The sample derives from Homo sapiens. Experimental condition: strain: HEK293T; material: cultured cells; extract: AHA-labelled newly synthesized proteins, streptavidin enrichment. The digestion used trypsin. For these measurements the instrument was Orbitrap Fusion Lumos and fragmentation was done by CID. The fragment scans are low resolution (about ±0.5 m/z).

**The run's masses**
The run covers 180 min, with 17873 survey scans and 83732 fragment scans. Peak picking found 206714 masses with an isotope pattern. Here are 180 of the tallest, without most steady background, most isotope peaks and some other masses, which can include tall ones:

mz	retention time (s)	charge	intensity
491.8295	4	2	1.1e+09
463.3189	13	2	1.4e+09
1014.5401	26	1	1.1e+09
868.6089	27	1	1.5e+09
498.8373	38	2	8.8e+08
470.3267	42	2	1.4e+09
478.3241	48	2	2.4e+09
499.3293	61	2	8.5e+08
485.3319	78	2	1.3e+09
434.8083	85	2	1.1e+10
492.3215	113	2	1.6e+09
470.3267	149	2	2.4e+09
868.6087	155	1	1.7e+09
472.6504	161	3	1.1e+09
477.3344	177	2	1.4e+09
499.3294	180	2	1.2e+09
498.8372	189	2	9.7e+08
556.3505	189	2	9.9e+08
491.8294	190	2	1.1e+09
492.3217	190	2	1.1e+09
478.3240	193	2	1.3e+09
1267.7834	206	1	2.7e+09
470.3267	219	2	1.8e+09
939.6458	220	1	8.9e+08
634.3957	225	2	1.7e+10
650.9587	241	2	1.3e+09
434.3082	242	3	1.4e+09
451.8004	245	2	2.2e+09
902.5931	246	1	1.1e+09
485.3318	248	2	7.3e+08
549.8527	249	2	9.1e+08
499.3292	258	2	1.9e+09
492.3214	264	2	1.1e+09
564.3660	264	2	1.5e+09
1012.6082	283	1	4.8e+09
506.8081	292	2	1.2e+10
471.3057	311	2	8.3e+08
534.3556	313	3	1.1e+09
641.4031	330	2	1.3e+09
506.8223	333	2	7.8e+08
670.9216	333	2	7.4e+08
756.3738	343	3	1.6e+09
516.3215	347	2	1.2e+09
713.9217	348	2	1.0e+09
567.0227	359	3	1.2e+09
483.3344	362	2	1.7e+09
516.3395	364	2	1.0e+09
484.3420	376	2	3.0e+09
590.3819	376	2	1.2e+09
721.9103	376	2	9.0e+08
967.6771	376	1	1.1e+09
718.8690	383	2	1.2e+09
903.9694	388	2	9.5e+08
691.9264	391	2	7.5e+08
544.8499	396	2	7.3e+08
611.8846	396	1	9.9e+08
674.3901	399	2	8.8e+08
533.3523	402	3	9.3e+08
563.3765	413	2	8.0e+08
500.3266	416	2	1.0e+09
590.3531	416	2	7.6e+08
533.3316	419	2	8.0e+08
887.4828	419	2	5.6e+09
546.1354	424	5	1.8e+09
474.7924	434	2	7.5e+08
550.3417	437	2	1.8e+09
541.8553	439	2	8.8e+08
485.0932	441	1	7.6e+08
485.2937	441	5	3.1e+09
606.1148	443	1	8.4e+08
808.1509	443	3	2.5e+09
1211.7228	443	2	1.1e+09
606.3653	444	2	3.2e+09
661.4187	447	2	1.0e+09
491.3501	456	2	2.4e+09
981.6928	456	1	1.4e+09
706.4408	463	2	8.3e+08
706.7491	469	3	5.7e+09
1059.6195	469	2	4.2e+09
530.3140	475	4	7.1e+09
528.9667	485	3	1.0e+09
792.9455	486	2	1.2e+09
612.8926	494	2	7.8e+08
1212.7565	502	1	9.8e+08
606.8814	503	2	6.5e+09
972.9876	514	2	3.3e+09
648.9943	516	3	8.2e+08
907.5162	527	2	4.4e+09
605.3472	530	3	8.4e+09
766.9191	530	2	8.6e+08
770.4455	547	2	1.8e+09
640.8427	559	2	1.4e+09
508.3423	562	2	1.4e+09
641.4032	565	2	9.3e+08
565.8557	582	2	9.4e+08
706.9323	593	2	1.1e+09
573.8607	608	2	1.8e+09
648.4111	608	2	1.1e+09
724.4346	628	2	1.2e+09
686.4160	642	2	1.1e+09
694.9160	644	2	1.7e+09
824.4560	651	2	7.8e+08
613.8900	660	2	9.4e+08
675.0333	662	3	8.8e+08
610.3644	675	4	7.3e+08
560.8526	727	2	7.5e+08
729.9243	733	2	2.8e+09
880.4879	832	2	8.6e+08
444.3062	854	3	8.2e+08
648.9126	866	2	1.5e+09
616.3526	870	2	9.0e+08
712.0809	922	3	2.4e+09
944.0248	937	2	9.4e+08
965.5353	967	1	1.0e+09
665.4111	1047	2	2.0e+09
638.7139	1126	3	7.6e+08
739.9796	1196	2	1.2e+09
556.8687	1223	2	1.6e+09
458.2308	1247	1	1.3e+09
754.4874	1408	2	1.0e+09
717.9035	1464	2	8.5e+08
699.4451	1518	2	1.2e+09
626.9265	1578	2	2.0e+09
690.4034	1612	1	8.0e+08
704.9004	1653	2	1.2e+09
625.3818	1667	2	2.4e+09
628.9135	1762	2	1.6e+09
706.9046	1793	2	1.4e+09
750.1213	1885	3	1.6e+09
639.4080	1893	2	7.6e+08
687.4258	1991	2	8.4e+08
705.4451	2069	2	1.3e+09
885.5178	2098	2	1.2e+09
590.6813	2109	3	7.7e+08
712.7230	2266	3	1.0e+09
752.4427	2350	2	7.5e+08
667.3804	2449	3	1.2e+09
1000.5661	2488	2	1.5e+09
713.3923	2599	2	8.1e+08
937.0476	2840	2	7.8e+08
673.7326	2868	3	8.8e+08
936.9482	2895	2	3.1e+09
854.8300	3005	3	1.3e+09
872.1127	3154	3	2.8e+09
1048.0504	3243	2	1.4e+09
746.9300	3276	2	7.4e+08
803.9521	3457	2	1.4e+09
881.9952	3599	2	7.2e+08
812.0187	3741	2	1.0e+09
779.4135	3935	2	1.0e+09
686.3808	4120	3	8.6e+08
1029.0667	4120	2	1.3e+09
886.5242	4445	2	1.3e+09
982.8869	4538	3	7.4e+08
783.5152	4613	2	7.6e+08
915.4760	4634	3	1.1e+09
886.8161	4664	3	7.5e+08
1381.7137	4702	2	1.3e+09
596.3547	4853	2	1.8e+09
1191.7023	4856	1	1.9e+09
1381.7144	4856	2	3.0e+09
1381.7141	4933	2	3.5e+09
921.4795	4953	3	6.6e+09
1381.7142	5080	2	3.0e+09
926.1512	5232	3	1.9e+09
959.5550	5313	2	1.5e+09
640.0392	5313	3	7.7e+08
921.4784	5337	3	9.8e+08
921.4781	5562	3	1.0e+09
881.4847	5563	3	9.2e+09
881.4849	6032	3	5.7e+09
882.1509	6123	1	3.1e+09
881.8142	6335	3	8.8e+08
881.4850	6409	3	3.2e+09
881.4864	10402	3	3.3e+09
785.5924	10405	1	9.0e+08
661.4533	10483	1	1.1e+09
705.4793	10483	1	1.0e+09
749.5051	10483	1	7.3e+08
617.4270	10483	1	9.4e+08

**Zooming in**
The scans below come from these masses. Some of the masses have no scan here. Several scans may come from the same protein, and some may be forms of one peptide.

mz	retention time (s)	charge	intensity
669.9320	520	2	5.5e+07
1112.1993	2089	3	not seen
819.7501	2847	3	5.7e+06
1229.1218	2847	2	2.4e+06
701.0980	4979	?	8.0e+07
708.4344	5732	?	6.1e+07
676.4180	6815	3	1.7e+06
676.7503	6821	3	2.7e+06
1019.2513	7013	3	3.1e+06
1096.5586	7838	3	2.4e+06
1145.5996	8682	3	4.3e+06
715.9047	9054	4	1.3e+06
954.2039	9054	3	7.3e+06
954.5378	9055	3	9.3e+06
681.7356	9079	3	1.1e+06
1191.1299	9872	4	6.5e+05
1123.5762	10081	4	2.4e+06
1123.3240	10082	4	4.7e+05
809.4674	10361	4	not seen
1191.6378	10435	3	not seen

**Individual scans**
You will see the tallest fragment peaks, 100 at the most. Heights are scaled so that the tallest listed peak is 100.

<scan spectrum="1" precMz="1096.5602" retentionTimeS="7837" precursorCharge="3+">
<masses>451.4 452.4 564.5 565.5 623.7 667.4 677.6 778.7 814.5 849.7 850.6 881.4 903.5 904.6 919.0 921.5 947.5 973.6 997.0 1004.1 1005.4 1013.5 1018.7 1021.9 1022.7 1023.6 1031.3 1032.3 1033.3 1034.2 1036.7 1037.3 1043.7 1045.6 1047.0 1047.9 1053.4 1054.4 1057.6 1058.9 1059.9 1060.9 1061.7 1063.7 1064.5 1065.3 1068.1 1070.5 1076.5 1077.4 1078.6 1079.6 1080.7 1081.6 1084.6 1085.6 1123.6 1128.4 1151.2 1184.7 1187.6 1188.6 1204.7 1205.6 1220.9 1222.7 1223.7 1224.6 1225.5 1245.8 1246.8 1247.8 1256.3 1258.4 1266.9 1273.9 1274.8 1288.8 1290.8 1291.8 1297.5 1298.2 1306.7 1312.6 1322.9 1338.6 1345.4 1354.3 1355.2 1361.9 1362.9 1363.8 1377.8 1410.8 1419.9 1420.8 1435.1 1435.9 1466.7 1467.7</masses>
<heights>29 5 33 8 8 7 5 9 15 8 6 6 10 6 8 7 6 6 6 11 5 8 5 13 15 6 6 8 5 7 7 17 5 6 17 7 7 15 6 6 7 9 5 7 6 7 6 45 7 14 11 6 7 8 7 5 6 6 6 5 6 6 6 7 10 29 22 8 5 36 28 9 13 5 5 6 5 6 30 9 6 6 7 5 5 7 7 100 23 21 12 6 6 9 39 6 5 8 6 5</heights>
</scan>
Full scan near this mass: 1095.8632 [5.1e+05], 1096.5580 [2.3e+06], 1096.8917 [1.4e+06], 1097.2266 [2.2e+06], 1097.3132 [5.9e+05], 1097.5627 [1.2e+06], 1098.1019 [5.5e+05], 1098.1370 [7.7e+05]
Putative IDs:
1) [TMTpro]-LEQDMTTVDEGDEGSMPADIATLLK[TMTpro] [high]
Protein: SWI/SNF-related matrix-associated actin-dependent regulator of chromatin subfamily A containing DEAD/H box 1 (SMARCAD1, Q9H4L7)
Annotated peaks: 451.4 = y1 | 452.4 = y1 13C | 564.5 = y2 | 565.5 = y2 13C | 677.6 = y3 | 778.7 = y4 | 849.7 = y5 | 903.5 = b5-H2O | 904.6 = b5-H2O 13C | 921.5 = b5 | 1021.9 = b16++ | 1070.5 = b17++ | 1123.6 = b7 | 1204.7 = b8-H2O | 1205.6 = b8-NH3 | 1222.7 = b8 | 1223.7 = b8 13C | 1245.8 = y9 | 1246.8 = y9 13C | 1435.9 = y24++ | 1466.7 = b10 | 1467.7 = b10 13C

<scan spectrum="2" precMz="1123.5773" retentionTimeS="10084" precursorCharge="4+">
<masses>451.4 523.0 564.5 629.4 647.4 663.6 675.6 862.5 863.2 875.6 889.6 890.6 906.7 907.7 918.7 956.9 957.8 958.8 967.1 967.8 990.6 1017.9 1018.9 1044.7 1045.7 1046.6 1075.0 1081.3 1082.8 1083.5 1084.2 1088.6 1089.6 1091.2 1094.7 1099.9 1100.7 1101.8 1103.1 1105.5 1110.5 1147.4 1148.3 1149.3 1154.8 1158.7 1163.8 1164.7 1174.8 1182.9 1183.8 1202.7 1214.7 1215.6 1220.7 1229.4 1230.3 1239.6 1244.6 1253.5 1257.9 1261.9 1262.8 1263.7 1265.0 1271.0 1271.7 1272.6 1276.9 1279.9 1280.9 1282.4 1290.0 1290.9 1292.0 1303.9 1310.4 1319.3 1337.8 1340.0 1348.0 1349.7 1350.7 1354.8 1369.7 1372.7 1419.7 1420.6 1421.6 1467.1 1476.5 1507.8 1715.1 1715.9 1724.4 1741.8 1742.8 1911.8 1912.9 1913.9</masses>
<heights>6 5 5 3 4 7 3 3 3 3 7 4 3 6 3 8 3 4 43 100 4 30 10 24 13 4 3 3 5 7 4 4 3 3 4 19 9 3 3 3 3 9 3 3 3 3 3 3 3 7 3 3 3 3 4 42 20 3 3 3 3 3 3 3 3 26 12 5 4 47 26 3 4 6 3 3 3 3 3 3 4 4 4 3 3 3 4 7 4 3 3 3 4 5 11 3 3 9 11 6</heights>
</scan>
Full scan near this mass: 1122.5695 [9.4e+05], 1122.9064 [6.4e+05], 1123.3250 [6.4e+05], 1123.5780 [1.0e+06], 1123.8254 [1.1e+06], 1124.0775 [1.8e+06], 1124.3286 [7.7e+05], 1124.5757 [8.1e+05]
Putative IDs:
1) [TMTpro]-MLDNFYNFASSFAVSQAQMTPSPSEMFIPANVVLK[TMTpro] at M+1 [very low]
2) [TMTpro]-MLDNFYNFASSFAVSQAQMTPSPSEMFIPAN[Deamidated]VVLK[TMTpro] [very low]
3) [TMTpro]-MLDN[Deamidated]FYNFASSFAVSQAQMTPSPSEMFIPANVVLK[TMTpro] [very low]
4) [TMTpro]-MLDNFYN[Deamidated]FASSFAVSQAQMTPSPSEMFIPANVVLK[TMTpro] [very low]
A deamidated peptide is hard to tell from a heavier isotope of the unmodified one.
Protein: Protein Hikeshi (HIKESHI, Q53FT3)
Annotated peaks, assuming the first: 451.4 = y1 | 564.5 = y2 | 967.1 = y15++ | 1017.9 = y16++ | 1044.7 = y7 | 1045.7 = y7 13C | 1088.6 = b6 | 1089.6 = b6 13C | 1099.9 = b17++ | 1147.4 = y18++ | 1202.7 = b7 | 1229.4 = b19++ | 1279.9 = b20++ | 1349.7 = b8 | 1350.7 = b8 13C | 1420.6 = b9 | 1421.6 = b9 13C | 1507.8 = b10 | 1741.8 = b12 | 1742.8 = b12 13C | 1911.8 = b14 | 1912.9 = b14 13C

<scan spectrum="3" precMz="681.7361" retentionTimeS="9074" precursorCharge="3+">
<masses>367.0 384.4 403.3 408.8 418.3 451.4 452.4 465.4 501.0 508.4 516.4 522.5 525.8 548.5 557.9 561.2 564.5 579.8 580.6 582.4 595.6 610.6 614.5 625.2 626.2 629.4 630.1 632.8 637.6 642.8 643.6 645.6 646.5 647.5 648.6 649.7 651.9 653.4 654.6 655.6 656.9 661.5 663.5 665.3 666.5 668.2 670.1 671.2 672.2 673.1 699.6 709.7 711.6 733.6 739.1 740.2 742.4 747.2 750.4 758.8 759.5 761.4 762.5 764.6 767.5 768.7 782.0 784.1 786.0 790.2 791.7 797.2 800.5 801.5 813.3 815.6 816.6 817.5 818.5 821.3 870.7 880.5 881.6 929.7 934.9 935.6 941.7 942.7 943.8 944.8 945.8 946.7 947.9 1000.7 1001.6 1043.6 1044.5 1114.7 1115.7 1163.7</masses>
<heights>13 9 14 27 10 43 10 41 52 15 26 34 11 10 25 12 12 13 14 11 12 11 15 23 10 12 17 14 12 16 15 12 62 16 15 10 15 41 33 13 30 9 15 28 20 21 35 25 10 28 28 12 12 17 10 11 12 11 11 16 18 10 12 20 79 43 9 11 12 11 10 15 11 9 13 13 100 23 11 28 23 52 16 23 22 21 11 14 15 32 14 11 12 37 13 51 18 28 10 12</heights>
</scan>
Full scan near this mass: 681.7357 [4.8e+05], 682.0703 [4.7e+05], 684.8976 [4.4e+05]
Putative IDs:
1) [TMTpro]-ILDIGLAYINHLVER [very high]
Protein: Vacuolar protein sorting-associated protein 41 homolog (VPS41, P49754)
Annotated peaks: 403.3 = y3 | 418.3 = b1 | 501.0 = b7++ | 516.4 = y4 | 522.5 = y8++ | 557.9 = y9++ | 582.4 = b8++ | 614.5 = y10++ | 646.5 = b3 | 647.5 = b3 13C | 653.4 = y5 | 699.6 = y12++ | 750.4 = y6-NH3 | 759.5 = b4 | 764.6 = b11++ | 767.5 = y6 | 768.7 = y6 13C | 816.6 = b5 | 817.5 = b5 13C | 821.3 = b12++ | 870.7 = b13++ | 880.5 = y7 | 881.6 = y7 13C | 929.7 = b6 | 1000.7 = b7 | 1001.6 = b7 13C | 1043.6 = y8 | 1044.5 = y8 13C | 1114.7 = y9 | 1115.7 = y9 13C | 1163.7 = b8

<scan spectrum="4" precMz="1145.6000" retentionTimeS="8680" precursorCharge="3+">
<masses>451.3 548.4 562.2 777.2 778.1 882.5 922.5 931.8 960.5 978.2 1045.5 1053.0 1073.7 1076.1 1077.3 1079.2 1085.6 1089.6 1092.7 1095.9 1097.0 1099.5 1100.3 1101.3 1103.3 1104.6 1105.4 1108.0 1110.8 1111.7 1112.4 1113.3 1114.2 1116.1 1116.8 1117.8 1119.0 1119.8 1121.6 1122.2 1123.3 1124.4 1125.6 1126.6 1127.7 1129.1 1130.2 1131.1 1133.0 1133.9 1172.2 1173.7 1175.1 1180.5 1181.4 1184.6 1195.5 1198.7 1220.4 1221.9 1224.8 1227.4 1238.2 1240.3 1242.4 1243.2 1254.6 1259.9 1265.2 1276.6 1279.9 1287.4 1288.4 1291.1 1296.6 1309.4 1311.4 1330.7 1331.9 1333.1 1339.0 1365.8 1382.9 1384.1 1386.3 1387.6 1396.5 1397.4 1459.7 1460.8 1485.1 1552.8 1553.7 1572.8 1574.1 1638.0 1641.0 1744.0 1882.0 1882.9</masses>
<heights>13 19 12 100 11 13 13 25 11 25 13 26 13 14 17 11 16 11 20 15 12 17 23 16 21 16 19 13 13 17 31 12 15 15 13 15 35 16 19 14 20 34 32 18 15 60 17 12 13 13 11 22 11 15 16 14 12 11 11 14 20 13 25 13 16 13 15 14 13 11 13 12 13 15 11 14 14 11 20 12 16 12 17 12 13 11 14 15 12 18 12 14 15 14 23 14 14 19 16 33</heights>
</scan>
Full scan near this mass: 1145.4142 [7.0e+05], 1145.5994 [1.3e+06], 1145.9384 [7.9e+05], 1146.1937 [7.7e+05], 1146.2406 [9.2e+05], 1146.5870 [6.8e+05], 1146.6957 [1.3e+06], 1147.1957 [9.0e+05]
Putative IDs:
1) [TMTpro]-SSRPEFDWQ[Deamidated]DPLVLEEQLTTDEILIR [moderate]
2) [TMTpro]-SSRPEFDWQDPLVLEEQLTTDEILIR at M+1 [very low]
Protein: Glutaryl-CoA dehydrogenase, mitochondrial (GCDH, Q92947)
Annotated peaks, assuming the first: 451.3 = a2 | 777.2 = b10++ | 882.5 = b12++ | 960.5 = y8 | 1053.0 = b15++ | 1073.7 = y9 | 1117.8 = b16++ | 1184.6 = y10-NH3 | 1238.2 = b18++ | 1330.7 = y11 | 1459.7 = y12 | 1572.8 = y13 | 1882.0 = y16

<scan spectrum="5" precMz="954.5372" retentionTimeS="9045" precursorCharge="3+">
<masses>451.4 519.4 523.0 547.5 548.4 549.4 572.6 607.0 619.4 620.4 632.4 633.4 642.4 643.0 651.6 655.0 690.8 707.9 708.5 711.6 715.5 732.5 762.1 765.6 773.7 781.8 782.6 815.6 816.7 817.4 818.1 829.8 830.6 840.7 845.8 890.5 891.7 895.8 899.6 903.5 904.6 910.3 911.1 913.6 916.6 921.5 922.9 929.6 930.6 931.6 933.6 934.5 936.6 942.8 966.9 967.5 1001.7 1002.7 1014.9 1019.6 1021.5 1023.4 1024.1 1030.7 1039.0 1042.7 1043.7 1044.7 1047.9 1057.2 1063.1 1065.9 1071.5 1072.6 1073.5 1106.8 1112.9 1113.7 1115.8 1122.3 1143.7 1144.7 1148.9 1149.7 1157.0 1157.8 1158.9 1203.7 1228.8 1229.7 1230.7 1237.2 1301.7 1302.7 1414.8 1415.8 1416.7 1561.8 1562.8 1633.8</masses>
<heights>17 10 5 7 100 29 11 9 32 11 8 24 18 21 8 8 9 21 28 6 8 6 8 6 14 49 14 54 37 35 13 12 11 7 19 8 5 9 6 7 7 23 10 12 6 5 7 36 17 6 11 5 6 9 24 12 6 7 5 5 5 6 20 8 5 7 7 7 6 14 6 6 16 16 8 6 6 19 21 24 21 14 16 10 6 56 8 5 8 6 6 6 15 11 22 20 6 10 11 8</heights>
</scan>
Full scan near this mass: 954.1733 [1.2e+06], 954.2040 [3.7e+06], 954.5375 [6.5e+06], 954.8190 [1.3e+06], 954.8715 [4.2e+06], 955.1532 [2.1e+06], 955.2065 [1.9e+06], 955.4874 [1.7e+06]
Putative IDs: unidentified

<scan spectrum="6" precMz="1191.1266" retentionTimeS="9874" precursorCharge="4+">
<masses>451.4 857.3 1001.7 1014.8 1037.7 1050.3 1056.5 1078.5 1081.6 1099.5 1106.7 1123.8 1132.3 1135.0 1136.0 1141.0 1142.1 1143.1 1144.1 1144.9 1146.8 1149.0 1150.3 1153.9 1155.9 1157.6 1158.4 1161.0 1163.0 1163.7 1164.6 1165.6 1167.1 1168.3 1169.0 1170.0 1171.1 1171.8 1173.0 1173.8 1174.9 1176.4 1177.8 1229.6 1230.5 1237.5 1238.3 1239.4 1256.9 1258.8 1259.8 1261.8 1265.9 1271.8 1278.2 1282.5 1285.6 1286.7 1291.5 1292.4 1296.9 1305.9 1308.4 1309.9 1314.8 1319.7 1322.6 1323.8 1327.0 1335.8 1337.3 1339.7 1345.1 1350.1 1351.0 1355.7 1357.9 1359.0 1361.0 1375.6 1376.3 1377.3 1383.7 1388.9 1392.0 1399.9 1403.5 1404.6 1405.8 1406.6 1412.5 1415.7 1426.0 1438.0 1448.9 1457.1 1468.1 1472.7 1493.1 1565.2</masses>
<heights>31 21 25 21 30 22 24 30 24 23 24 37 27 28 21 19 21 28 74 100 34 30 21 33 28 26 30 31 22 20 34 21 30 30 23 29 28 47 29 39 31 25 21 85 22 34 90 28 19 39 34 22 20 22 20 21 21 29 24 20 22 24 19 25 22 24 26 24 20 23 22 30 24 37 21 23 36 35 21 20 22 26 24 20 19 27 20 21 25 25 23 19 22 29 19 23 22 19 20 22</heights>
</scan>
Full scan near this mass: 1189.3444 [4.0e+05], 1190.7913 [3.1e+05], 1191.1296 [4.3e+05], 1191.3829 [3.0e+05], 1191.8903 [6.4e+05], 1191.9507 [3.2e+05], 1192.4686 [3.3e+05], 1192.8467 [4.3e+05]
Putative IDs: unidentified

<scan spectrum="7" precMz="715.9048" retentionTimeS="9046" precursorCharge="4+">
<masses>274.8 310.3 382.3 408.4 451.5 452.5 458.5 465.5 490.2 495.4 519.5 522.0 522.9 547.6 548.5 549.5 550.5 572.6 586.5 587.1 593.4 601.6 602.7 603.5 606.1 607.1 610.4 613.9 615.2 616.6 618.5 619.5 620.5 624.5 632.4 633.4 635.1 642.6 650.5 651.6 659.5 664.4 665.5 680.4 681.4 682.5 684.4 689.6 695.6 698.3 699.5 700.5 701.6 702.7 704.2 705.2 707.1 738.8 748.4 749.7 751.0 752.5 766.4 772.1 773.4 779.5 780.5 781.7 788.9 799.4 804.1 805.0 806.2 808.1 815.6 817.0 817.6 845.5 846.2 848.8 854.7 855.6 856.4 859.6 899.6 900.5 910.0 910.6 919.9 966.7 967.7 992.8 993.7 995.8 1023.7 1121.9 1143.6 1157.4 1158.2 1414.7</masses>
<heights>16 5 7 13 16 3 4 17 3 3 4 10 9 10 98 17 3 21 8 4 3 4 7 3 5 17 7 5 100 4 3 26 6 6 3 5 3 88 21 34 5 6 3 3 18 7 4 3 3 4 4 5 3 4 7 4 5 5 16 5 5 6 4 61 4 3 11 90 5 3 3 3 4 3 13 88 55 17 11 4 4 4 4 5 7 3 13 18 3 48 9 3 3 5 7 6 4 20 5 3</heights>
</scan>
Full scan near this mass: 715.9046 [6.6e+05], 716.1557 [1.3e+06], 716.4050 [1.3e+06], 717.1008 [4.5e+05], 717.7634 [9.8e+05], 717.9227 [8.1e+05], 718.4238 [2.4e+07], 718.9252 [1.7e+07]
Putative IDs:
1) [TMTpro]-DVPVAEEVSALFAGELNPVAPK[TMTpro] [very high]
Protein: AP-3 complex subunit delta-1 (AP3D1, O14617)
Annotated peaks: 274.8 = y2++ | 408.4 = y5++ | 451.5 = y1 | 452.5 = y1 13C | 465.5 = y6++ | 519.5 = b2 | 522.0 = y7++ | 548.5 = y2 | 549.5 = y2 13C | 572.6 = b8++ | 586.5 = y8++ | 615.2 = y9++ | 616.6 = b3 | 619.5 = y3 | 620.5 = y3 13C | 650.5 = y10++ | 651.6 = b10++ | 780.5 = y12++ | 781.7 = b12++ | 815.6 = y5 | 817.0 = b13++ | 845.5 = b14++ | 859.6 = y14++ | 910.0 = b15++ | 966.7 = b16++ | 1143.6 = b8 | 1157.4 = b20++ | 1414.7 = b11

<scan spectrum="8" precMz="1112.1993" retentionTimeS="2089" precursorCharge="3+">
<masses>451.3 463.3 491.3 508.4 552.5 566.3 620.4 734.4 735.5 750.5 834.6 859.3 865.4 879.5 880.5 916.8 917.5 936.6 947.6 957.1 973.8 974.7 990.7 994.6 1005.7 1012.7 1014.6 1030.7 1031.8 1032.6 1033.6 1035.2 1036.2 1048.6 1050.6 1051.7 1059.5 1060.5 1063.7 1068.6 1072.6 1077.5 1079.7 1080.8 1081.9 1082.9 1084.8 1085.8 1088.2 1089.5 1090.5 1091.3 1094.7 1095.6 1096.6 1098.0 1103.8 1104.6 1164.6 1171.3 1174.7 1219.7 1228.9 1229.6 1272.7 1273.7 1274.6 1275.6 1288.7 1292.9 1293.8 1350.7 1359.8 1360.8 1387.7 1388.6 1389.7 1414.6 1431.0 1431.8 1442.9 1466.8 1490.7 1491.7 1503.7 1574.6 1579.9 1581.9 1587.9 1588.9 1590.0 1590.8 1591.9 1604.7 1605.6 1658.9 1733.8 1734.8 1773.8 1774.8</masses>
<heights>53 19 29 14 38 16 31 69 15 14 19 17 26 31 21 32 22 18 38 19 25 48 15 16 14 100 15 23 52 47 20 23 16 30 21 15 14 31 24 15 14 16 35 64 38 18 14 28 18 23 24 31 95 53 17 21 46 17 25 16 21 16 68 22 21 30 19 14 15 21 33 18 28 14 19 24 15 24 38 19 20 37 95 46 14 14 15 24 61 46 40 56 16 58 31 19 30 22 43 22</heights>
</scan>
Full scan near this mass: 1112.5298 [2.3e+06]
Putative IDs:
1) [TMTpro]-VAPYR[Deamidated]PDQQVEEDDDFMDENQGK[TMTpro] [low]
2) [TMTpro]-VAPYRPDQQ[Deamidated]VEEDDDFMDENQGK[TMTpro] [very low]
3) [TMTpro]-VAPYRPDQ[Deamidated]QVEEDDDFMDENQGK[TMTpro] [very low]
Same sequence; the site is what is uncertain.
Protein: Transcription elongation factor SPT6 (SUPT6H, Q7KZ85)
Annotated peaks, assuming the first: 451.3 = y1 | 491.3 = y2-NH3 | 508.4 = y2 | 750.5 = y4 | 859.3 = b12++ | 879.5 = y5 | 880.5 = y5 13C | 916.8 = b13++ | 974.7 = b14++ | 994.6 = y6 | 1031.8 = b15++ | 1171.3 = b17++ | 1219.7 = b18-H2O++ | 1228.9 = b18++ | 1272.7 = y8 | 1387.7 = y9 | 1414.6 = b21++ | 1431.0 = y21++ | 1442.9 = b22++

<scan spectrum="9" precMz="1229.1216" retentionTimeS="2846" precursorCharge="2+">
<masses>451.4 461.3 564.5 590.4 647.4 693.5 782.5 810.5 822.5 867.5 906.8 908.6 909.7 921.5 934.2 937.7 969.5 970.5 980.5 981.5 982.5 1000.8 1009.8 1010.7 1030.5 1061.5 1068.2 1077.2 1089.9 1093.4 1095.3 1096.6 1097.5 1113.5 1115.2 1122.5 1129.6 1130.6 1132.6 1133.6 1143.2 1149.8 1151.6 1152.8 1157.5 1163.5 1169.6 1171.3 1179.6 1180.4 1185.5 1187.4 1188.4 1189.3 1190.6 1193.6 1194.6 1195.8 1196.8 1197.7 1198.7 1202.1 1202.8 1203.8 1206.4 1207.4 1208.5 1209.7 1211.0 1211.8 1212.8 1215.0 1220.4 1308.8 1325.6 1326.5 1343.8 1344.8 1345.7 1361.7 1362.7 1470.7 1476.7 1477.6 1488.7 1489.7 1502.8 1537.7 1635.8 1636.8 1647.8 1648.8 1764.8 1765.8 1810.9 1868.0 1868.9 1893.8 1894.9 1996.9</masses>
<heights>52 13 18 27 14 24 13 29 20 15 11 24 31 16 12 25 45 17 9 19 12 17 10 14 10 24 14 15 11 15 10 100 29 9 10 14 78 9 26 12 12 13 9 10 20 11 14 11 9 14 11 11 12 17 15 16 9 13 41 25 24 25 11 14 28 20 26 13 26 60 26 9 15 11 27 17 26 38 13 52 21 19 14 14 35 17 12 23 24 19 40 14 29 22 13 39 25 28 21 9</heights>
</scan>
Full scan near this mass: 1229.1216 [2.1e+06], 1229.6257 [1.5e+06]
Putative IDs:
1) [TMTpro]-GVEGYGNDQTYFEEIK[TMTpro] [very high]
Protein: Transcription elongation factor SPT6 (SUPT6H, Q7KZ85)
Annotated peaks: 451.4 = y1 | 461.3 = b2 | 564.5 = y2 | 590.4 = b3 | 647.4 = b4 | 693.5 = y3 | 782.5 = a5 | 810.5 = b5 | 822.5 = y4 | 867.5 = b6 | 969.5 = y5 | 970.5 = y5 13C | 981.5 = b7 | 982.5 = b7 13C | 1096.6 = b8 | 1097.5 = b8 13C | 1132.6 = y6 | 1133.6 = y6 13C | 1220.4 = prec-H2O++ | 1325.6 = b10 | 1326.5 = b10 13C | 1343.8 = y8-H2O | 1361.7 = y8 | 1362.7 = y8 13C | 1470.7 = b11-H2O | 1476.7 = y9 | 1477.6 = y9 13C | 1488.7 = b11 | 1489.7 = b11 13C | 1635.8 = b12 | 1636.8 = b12 13C | 1647.8 = y11 | 1648.8 = y11 13C | 1764.8 = b13 | 1765.8 = b13 13C | 1810.9 = y12 | 1868.0 = y13 | 1868.9 = y13 13C | 1893.8 = b14 | 1894.9 = b14 13C | 1996.9 = y14

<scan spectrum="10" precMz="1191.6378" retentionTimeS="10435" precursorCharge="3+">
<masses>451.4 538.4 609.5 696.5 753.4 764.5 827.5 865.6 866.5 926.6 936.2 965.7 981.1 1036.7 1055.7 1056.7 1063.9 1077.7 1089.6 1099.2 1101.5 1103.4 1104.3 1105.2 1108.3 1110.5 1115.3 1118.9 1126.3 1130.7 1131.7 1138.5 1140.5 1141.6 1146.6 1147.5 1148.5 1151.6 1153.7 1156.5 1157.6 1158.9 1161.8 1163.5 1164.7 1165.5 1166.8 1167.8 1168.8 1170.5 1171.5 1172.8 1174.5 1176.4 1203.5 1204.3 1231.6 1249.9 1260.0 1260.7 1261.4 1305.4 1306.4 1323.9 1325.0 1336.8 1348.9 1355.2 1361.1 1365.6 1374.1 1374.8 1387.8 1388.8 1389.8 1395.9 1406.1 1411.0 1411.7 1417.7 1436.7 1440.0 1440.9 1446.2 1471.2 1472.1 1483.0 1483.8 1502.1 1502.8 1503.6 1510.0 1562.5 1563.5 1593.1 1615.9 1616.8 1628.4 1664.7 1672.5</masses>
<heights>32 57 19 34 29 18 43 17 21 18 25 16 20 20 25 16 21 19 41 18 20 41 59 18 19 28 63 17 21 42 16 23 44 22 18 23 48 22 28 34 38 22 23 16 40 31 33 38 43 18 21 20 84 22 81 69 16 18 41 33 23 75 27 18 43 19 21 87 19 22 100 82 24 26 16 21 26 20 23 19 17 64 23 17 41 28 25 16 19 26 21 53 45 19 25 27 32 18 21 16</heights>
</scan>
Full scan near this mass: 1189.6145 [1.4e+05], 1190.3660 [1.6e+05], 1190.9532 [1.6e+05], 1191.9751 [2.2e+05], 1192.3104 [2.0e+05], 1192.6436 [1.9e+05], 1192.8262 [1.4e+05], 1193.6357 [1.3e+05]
Putative IDs:
1) [TMTpro]-LTYLQMLGYDISWAAFNIIEVMSASK[TMTpro] [very high]
Protein: AP-3 complex subunit delta-1 (AP3D1, O14617)
Annotated peaks: 451.4 = y1 | 538.4 = y2 | 609.5 = y3 | 696.5 = y4 | 827.5 = y5 | 926.6 = y6 | 936.2 = y14++ or b13-H2O++ | 1055.7 = y7 | 1056.7 = y7 13C | 1089.6 = b16++ | 1146.6 = b17++ | 1167.8 = b7 | 1168.8 = y8 | 1203.5 = b18++ | 1260.0 = b19++ | 1374.1 = b21++ | 1387.8 = b9 | 1388.8 = b9 13C | 1395.9 = y10 | 1483.0 = b23++ | 1502.8 = b10 | 1503.6 = b10 13C | 1615.9 = b11 | 1616.8 = b11 13C

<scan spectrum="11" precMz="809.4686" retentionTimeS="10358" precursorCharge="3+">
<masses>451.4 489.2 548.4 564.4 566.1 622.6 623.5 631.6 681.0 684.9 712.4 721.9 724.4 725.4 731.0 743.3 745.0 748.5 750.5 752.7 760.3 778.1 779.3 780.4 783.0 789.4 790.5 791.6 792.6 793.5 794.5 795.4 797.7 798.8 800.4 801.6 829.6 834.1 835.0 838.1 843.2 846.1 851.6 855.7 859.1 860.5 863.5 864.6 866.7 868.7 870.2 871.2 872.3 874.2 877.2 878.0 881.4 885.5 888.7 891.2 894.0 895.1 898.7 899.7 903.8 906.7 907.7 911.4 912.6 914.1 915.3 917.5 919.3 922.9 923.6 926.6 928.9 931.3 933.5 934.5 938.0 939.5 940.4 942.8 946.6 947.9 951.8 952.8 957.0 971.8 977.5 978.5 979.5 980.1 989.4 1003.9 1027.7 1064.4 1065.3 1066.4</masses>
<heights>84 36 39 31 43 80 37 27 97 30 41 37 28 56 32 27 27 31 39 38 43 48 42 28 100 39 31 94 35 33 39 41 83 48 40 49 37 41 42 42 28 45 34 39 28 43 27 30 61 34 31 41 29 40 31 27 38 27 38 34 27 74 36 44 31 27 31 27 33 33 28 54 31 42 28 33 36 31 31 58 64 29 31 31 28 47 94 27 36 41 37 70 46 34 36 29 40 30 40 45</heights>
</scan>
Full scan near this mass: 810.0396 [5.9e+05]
Putative IDs: no reliable match

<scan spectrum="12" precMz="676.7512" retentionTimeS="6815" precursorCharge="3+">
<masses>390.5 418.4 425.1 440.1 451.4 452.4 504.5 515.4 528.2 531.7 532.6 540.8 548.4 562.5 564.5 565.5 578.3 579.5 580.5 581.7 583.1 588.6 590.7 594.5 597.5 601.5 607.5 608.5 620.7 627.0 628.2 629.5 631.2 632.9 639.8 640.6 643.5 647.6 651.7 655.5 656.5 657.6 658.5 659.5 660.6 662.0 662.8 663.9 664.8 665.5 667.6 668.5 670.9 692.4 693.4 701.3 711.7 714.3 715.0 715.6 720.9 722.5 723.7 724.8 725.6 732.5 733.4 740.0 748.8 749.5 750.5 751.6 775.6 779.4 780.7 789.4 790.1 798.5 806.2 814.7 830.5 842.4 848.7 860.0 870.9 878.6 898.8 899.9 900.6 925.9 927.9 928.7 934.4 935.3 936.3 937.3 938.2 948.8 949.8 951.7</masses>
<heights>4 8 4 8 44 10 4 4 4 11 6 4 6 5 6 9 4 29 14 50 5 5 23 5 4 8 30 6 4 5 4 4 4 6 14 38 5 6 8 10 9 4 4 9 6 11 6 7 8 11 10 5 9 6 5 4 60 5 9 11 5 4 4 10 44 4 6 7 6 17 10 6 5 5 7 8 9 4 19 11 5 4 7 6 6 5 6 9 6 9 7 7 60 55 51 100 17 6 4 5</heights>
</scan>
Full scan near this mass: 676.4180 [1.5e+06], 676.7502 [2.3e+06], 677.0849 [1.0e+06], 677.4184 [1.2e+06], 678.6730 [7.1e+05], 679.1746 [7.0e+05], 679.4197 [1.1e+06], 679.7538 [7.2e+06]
Putative IDs:
1) [TMTpro]-TFLLVDSVVGIQK[TMTpro] at M+1 [high]
Protein: GTP-binding protein 8 (GTPBP8, Q8N3Z3)
Annotated peaks: 451.4 = y1 | 452.4 = y1 13C | 579.5 = y2 | 580.5 = y2 13C | 581.7 = b8-H2O++ | 590.7 = b8++ | 639.8 = b9++ | 659.5 = b10-H2O++ | 692.4 = y3 | 749.5 = y4 | 750.5 = y4 13C | 878.6 = b5

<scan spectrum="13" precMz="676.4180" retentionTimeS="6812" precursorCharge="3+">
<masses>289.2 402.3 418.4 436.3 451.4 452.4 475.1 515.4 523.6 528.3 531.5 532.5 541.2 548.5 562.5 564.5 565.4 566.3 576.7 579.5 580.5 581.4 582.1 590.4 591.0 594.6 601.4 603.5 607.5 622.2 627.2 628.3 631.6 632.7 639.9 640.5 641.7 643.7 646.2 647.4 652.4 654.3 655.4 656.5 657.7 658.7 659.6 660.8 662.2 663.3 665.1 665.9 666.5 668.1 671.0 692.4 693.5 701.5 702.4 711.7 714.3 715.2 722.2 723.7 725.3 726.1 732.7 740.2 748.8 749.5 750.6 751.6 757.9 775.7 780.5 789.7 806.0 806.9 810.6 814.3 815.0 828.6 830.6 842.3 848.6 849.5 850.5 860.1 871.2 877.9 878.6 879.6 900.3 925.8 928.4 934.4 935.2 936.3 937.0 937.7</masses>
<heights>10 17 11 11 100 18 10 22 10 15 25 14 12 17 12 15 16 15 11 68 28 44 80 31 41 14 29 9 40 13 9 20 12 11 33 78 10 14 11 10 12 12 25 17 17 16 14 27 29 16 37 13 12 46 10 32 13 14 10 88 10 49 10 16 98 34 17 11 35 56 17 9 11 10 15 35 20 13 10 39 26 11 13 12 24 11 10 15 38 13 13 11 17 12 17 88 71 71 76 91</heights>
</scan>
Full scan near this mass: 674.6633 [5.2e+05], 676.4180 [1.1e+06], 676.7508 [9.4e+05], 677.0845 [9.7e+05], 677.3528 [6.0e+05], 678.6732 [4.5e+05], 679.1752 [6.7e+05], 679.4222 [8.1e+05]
Putative IDs:
1) [TMTpro]-TFLLVDSVVGIQK[TMTpro] [high]
Protein: GTP-binding protein 8 (GTPBP8, Q8N3Z3)
Annotated peaks: 451.4 = y1 | 452.4 = y1 13C | 579.5 = y2 | 580.5 = y2 13C | 590.4 = b8++ | 639.9 = b9++ | 666.5 = b3 | 692.4 = y3 | 693.5 = y3 13C | 725.3 = b11++ | 749.5 = y4 | 750.6 = y4 13C | 848.6 = y5 | 849.5 = y5 13C | 878.6 = b5

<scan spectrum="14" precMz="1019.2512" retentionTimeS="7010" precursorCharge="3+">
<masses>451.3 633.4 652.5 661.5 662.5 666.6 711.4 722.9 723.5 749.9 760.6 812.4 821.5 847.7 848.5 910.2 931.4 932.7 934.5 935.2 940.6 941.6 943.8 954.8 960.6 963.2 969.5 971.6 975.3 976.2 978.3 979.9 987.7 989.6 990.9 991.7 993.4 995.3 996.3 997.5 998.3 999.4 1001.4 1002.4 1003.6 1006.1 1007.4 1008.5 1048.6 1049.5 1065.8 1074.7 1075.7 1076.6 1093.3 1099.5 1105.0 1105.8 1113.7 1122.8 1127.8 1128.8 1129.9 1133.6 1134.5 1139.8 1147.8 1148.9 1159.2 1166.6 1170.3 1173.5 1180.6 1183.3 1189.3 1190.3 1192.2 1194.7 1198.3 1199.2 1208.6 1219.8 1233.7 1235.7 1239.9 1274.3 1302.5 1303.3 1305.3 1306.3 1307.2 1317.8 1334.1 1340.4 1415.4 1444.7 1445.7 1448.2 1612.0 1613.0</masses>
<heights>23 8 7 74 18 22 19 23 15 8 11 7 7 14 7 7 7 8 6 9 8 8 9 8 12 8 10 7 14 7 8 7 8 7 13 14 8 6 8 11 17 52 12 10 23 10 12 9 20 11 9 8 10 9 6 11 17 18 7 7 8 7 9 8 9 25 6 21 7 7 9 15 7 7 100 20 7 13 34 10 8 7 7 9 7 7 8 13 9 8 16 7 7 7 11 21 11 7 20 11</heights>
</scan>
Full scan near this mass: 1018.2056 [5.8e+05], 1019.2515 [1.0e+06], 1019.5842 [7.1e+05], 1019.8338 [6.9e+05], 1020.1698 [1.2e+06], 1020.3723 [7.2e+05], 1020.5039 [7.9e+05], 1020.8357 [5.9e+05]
Putative IDs:
1) [TMTpro]-YQDTPGVEHIPVVQIDLSVPLK[TMTpro] [very high]
Protein: AP-3 complex subunit delta-1 (AP3D1, O14617)
Annotated peaks: 451.3 = y1 | 661.5 = y3 | 662.5 = y3 13C | 666.6 = b9++ | 711.4 = b3 | 722.9 = b10++ | 760.6 = y4 | 812.4 = b4 | 847.7 = y5 | 848.5 = y5 13C | 934.5 = b14++ | 960.6 = y6 | 996.3 = y15++ | 1048.6 = b16++ or b7-NH3 | 1075.7 = y7 | 1105.0 = b17++ | 1113.7 = y18-H2O++ | 1122.8 = y18++ | 1139.8 = b18-H2O++ | 1148.9 = b18++ | 1173.5 = y19++ | 1189.3 = b19-H2O++ | 1194.7 = b8 | 1198.3 = b19++ | 1303.3 = b21++ | 1444.7 = b10 | 1445.7 = b10 13C | 1612.0 = y12 | 1613.0 = y12 13C

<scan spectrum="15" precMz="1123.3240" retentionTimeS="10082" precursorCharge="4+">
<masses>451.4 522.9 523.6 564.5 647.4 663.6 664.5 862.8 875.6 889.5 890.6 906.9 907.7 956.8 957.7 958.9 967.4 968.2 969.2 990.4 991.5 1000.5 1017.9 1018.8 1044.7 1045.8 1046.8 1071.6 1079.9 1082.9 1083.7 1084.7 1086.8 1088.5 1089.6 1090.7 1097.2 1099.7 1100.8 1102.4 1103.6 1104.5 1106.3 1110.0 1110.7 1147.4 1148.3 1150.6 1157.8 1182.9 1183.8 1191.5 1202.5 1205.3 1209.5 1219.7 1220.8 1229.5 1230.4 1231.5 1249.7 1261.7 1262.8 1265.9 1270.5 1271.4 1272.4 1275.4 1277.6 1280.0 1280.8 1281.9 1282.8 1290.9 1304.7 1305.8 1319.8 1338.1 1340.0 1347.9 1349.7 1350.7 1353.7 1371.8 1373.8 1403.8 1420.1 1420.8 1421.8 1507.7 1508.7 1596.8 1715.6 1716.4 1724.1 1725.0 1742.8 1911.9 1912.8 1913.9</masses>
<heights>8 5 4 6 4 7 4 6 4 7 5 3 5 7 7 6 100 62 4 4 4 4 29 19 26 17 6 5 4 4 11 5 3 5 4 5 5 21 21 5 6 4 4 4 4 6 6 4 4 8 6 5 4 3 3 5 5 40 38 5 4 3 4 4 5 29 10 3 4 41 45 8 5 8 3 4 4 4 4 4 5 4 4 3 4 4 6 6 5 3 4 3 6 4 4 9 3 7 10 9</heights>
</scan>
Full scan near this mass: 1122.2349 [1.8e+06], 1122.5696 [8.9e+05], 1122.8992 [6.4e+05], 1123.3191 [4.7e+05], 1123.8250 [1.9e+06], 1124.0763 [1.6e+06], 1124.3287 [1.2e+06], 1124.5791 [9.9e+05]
Putative IDs:
1) [TMTpro]-MLDNFYNFASSFAVSQAQMTPSPSEMFIPANVVLK[TMTpro] [very high]
Protein: Protein Hikeshi (HIKESHI, Q53FT3)
Annotated peaks: 451.4 = y1 | 564.5 = y2 | 663.6 = y3 | 967.4 = y15++ | 1017.9 = y16++ | 1044.7 = y7 | 1045.8 = y7 13C | 1071.6 = b6-NH3 | 1088.5 = b6 | 1089.6 = b6 13C | 1099.7 = b17++ | 1157.8 = y8 | 1182.9 = y19++ | 1229.5 = b19++ | 1280.0 = b20++ | 1340.0 = y22++ | 1349.7 = b8 | 1350.7 = b8 13C | 1420.8 = b9 | 1421.8 = b9 13C | 1507.7 = b10 | 1508.7 = b10 13C | 1725.0 = b12-NH3 | 1911.9 = b14 | 1912.8 = b14 13C

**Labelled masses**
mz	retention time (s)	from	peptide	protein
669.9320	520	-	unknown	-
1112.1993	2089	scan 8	[TMTpro]-VAPYR[Deamidated]PDQQVEEDDDFMDENQGK[TMTpro] (site uncertain)	SUPT6H
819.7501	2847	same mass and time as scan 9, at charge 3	[TMTpro]-GVEGYGNDQTYFEEIK[TMTpro]	SUPT6H
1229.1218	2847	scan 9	[TMTpro]-GVEGYGNDQTYFEEIK[TMTpro]	SUPT6H
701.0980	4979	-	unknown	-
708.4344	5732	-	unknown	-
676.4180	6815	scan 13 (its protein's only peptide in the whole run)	[TMTpro]-TFLLVDSVVGIQK[TMTpro]	GTPBP8 (rests on one peptide)
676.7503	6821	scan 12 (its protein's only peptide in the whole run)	[TMTpro]-TFLLVDSVVGIQK[TMTpro] at M+1	GTPBP8 (rests on one peptide)
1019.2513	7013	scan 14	[TMTpro]-YQDTPGVEHIPVVQIDLSVPLK[TMTpro]	AP3D1
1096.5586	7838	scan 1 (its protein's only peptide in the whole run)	[TMTpro]-LEQDMTTVDEGDEGSMPADIATLLK[TMTpro]	SMARCAD1 (rests on one peptide)
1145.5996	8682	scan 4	[TMTpro]-SSRPEFDWQ[Deamidated]DPLVLEEQLTTDEILIR (modification uncertain)	GCDH
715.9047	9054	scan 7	[TMTpro]-DVPVAEEVSALFAGELNPVAPK[TMTpro]	AP3D1
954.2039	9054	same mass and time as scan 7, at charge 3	[TMTpro]-DVPVAEEVSALFAGELNPVAPK[TMTpro]	AP3D1
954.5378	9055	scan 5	unknown	-
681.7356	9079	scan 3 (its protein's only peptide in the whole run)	[TMTpro]-ILDIGLAYINHLVER	VPS41 (rests on one peptide)
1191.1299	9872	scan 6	unknown	-
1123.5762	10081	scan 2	[TMTpro]-MLDNFYNFASSFAVSQAQMTPSPSEMFIPANVVLK[TMTpro] at M+1 (uncertain)	HIKESHI
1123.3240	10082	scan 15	[TMTpro]-MLDNFYNFASSFAVSQAQMTPSPSEMFIPANVVLK[TMTpro]	HIKESHI
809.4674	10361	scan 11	unknown	-
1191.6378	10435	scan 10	[TMTpro]-LTYLQMLGYDISWAAFNIIEVMSASK[TMTpro]	AP3D1

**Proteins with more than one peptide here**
- Scans 7, 10 and 14: 3 peptides of AP-3 complex subunit delta-1 (AP3D1, O14617). These scans cover residues 62-87, 589-610 and 693-714 of its 1153 residues.
- Scans 8 and 9: 2 peptides of Transcription elongation factor SPT6 (SUPT6H, Q7KZ85). These scans cover residues 675-690 and 755-777 of its 1726 residues.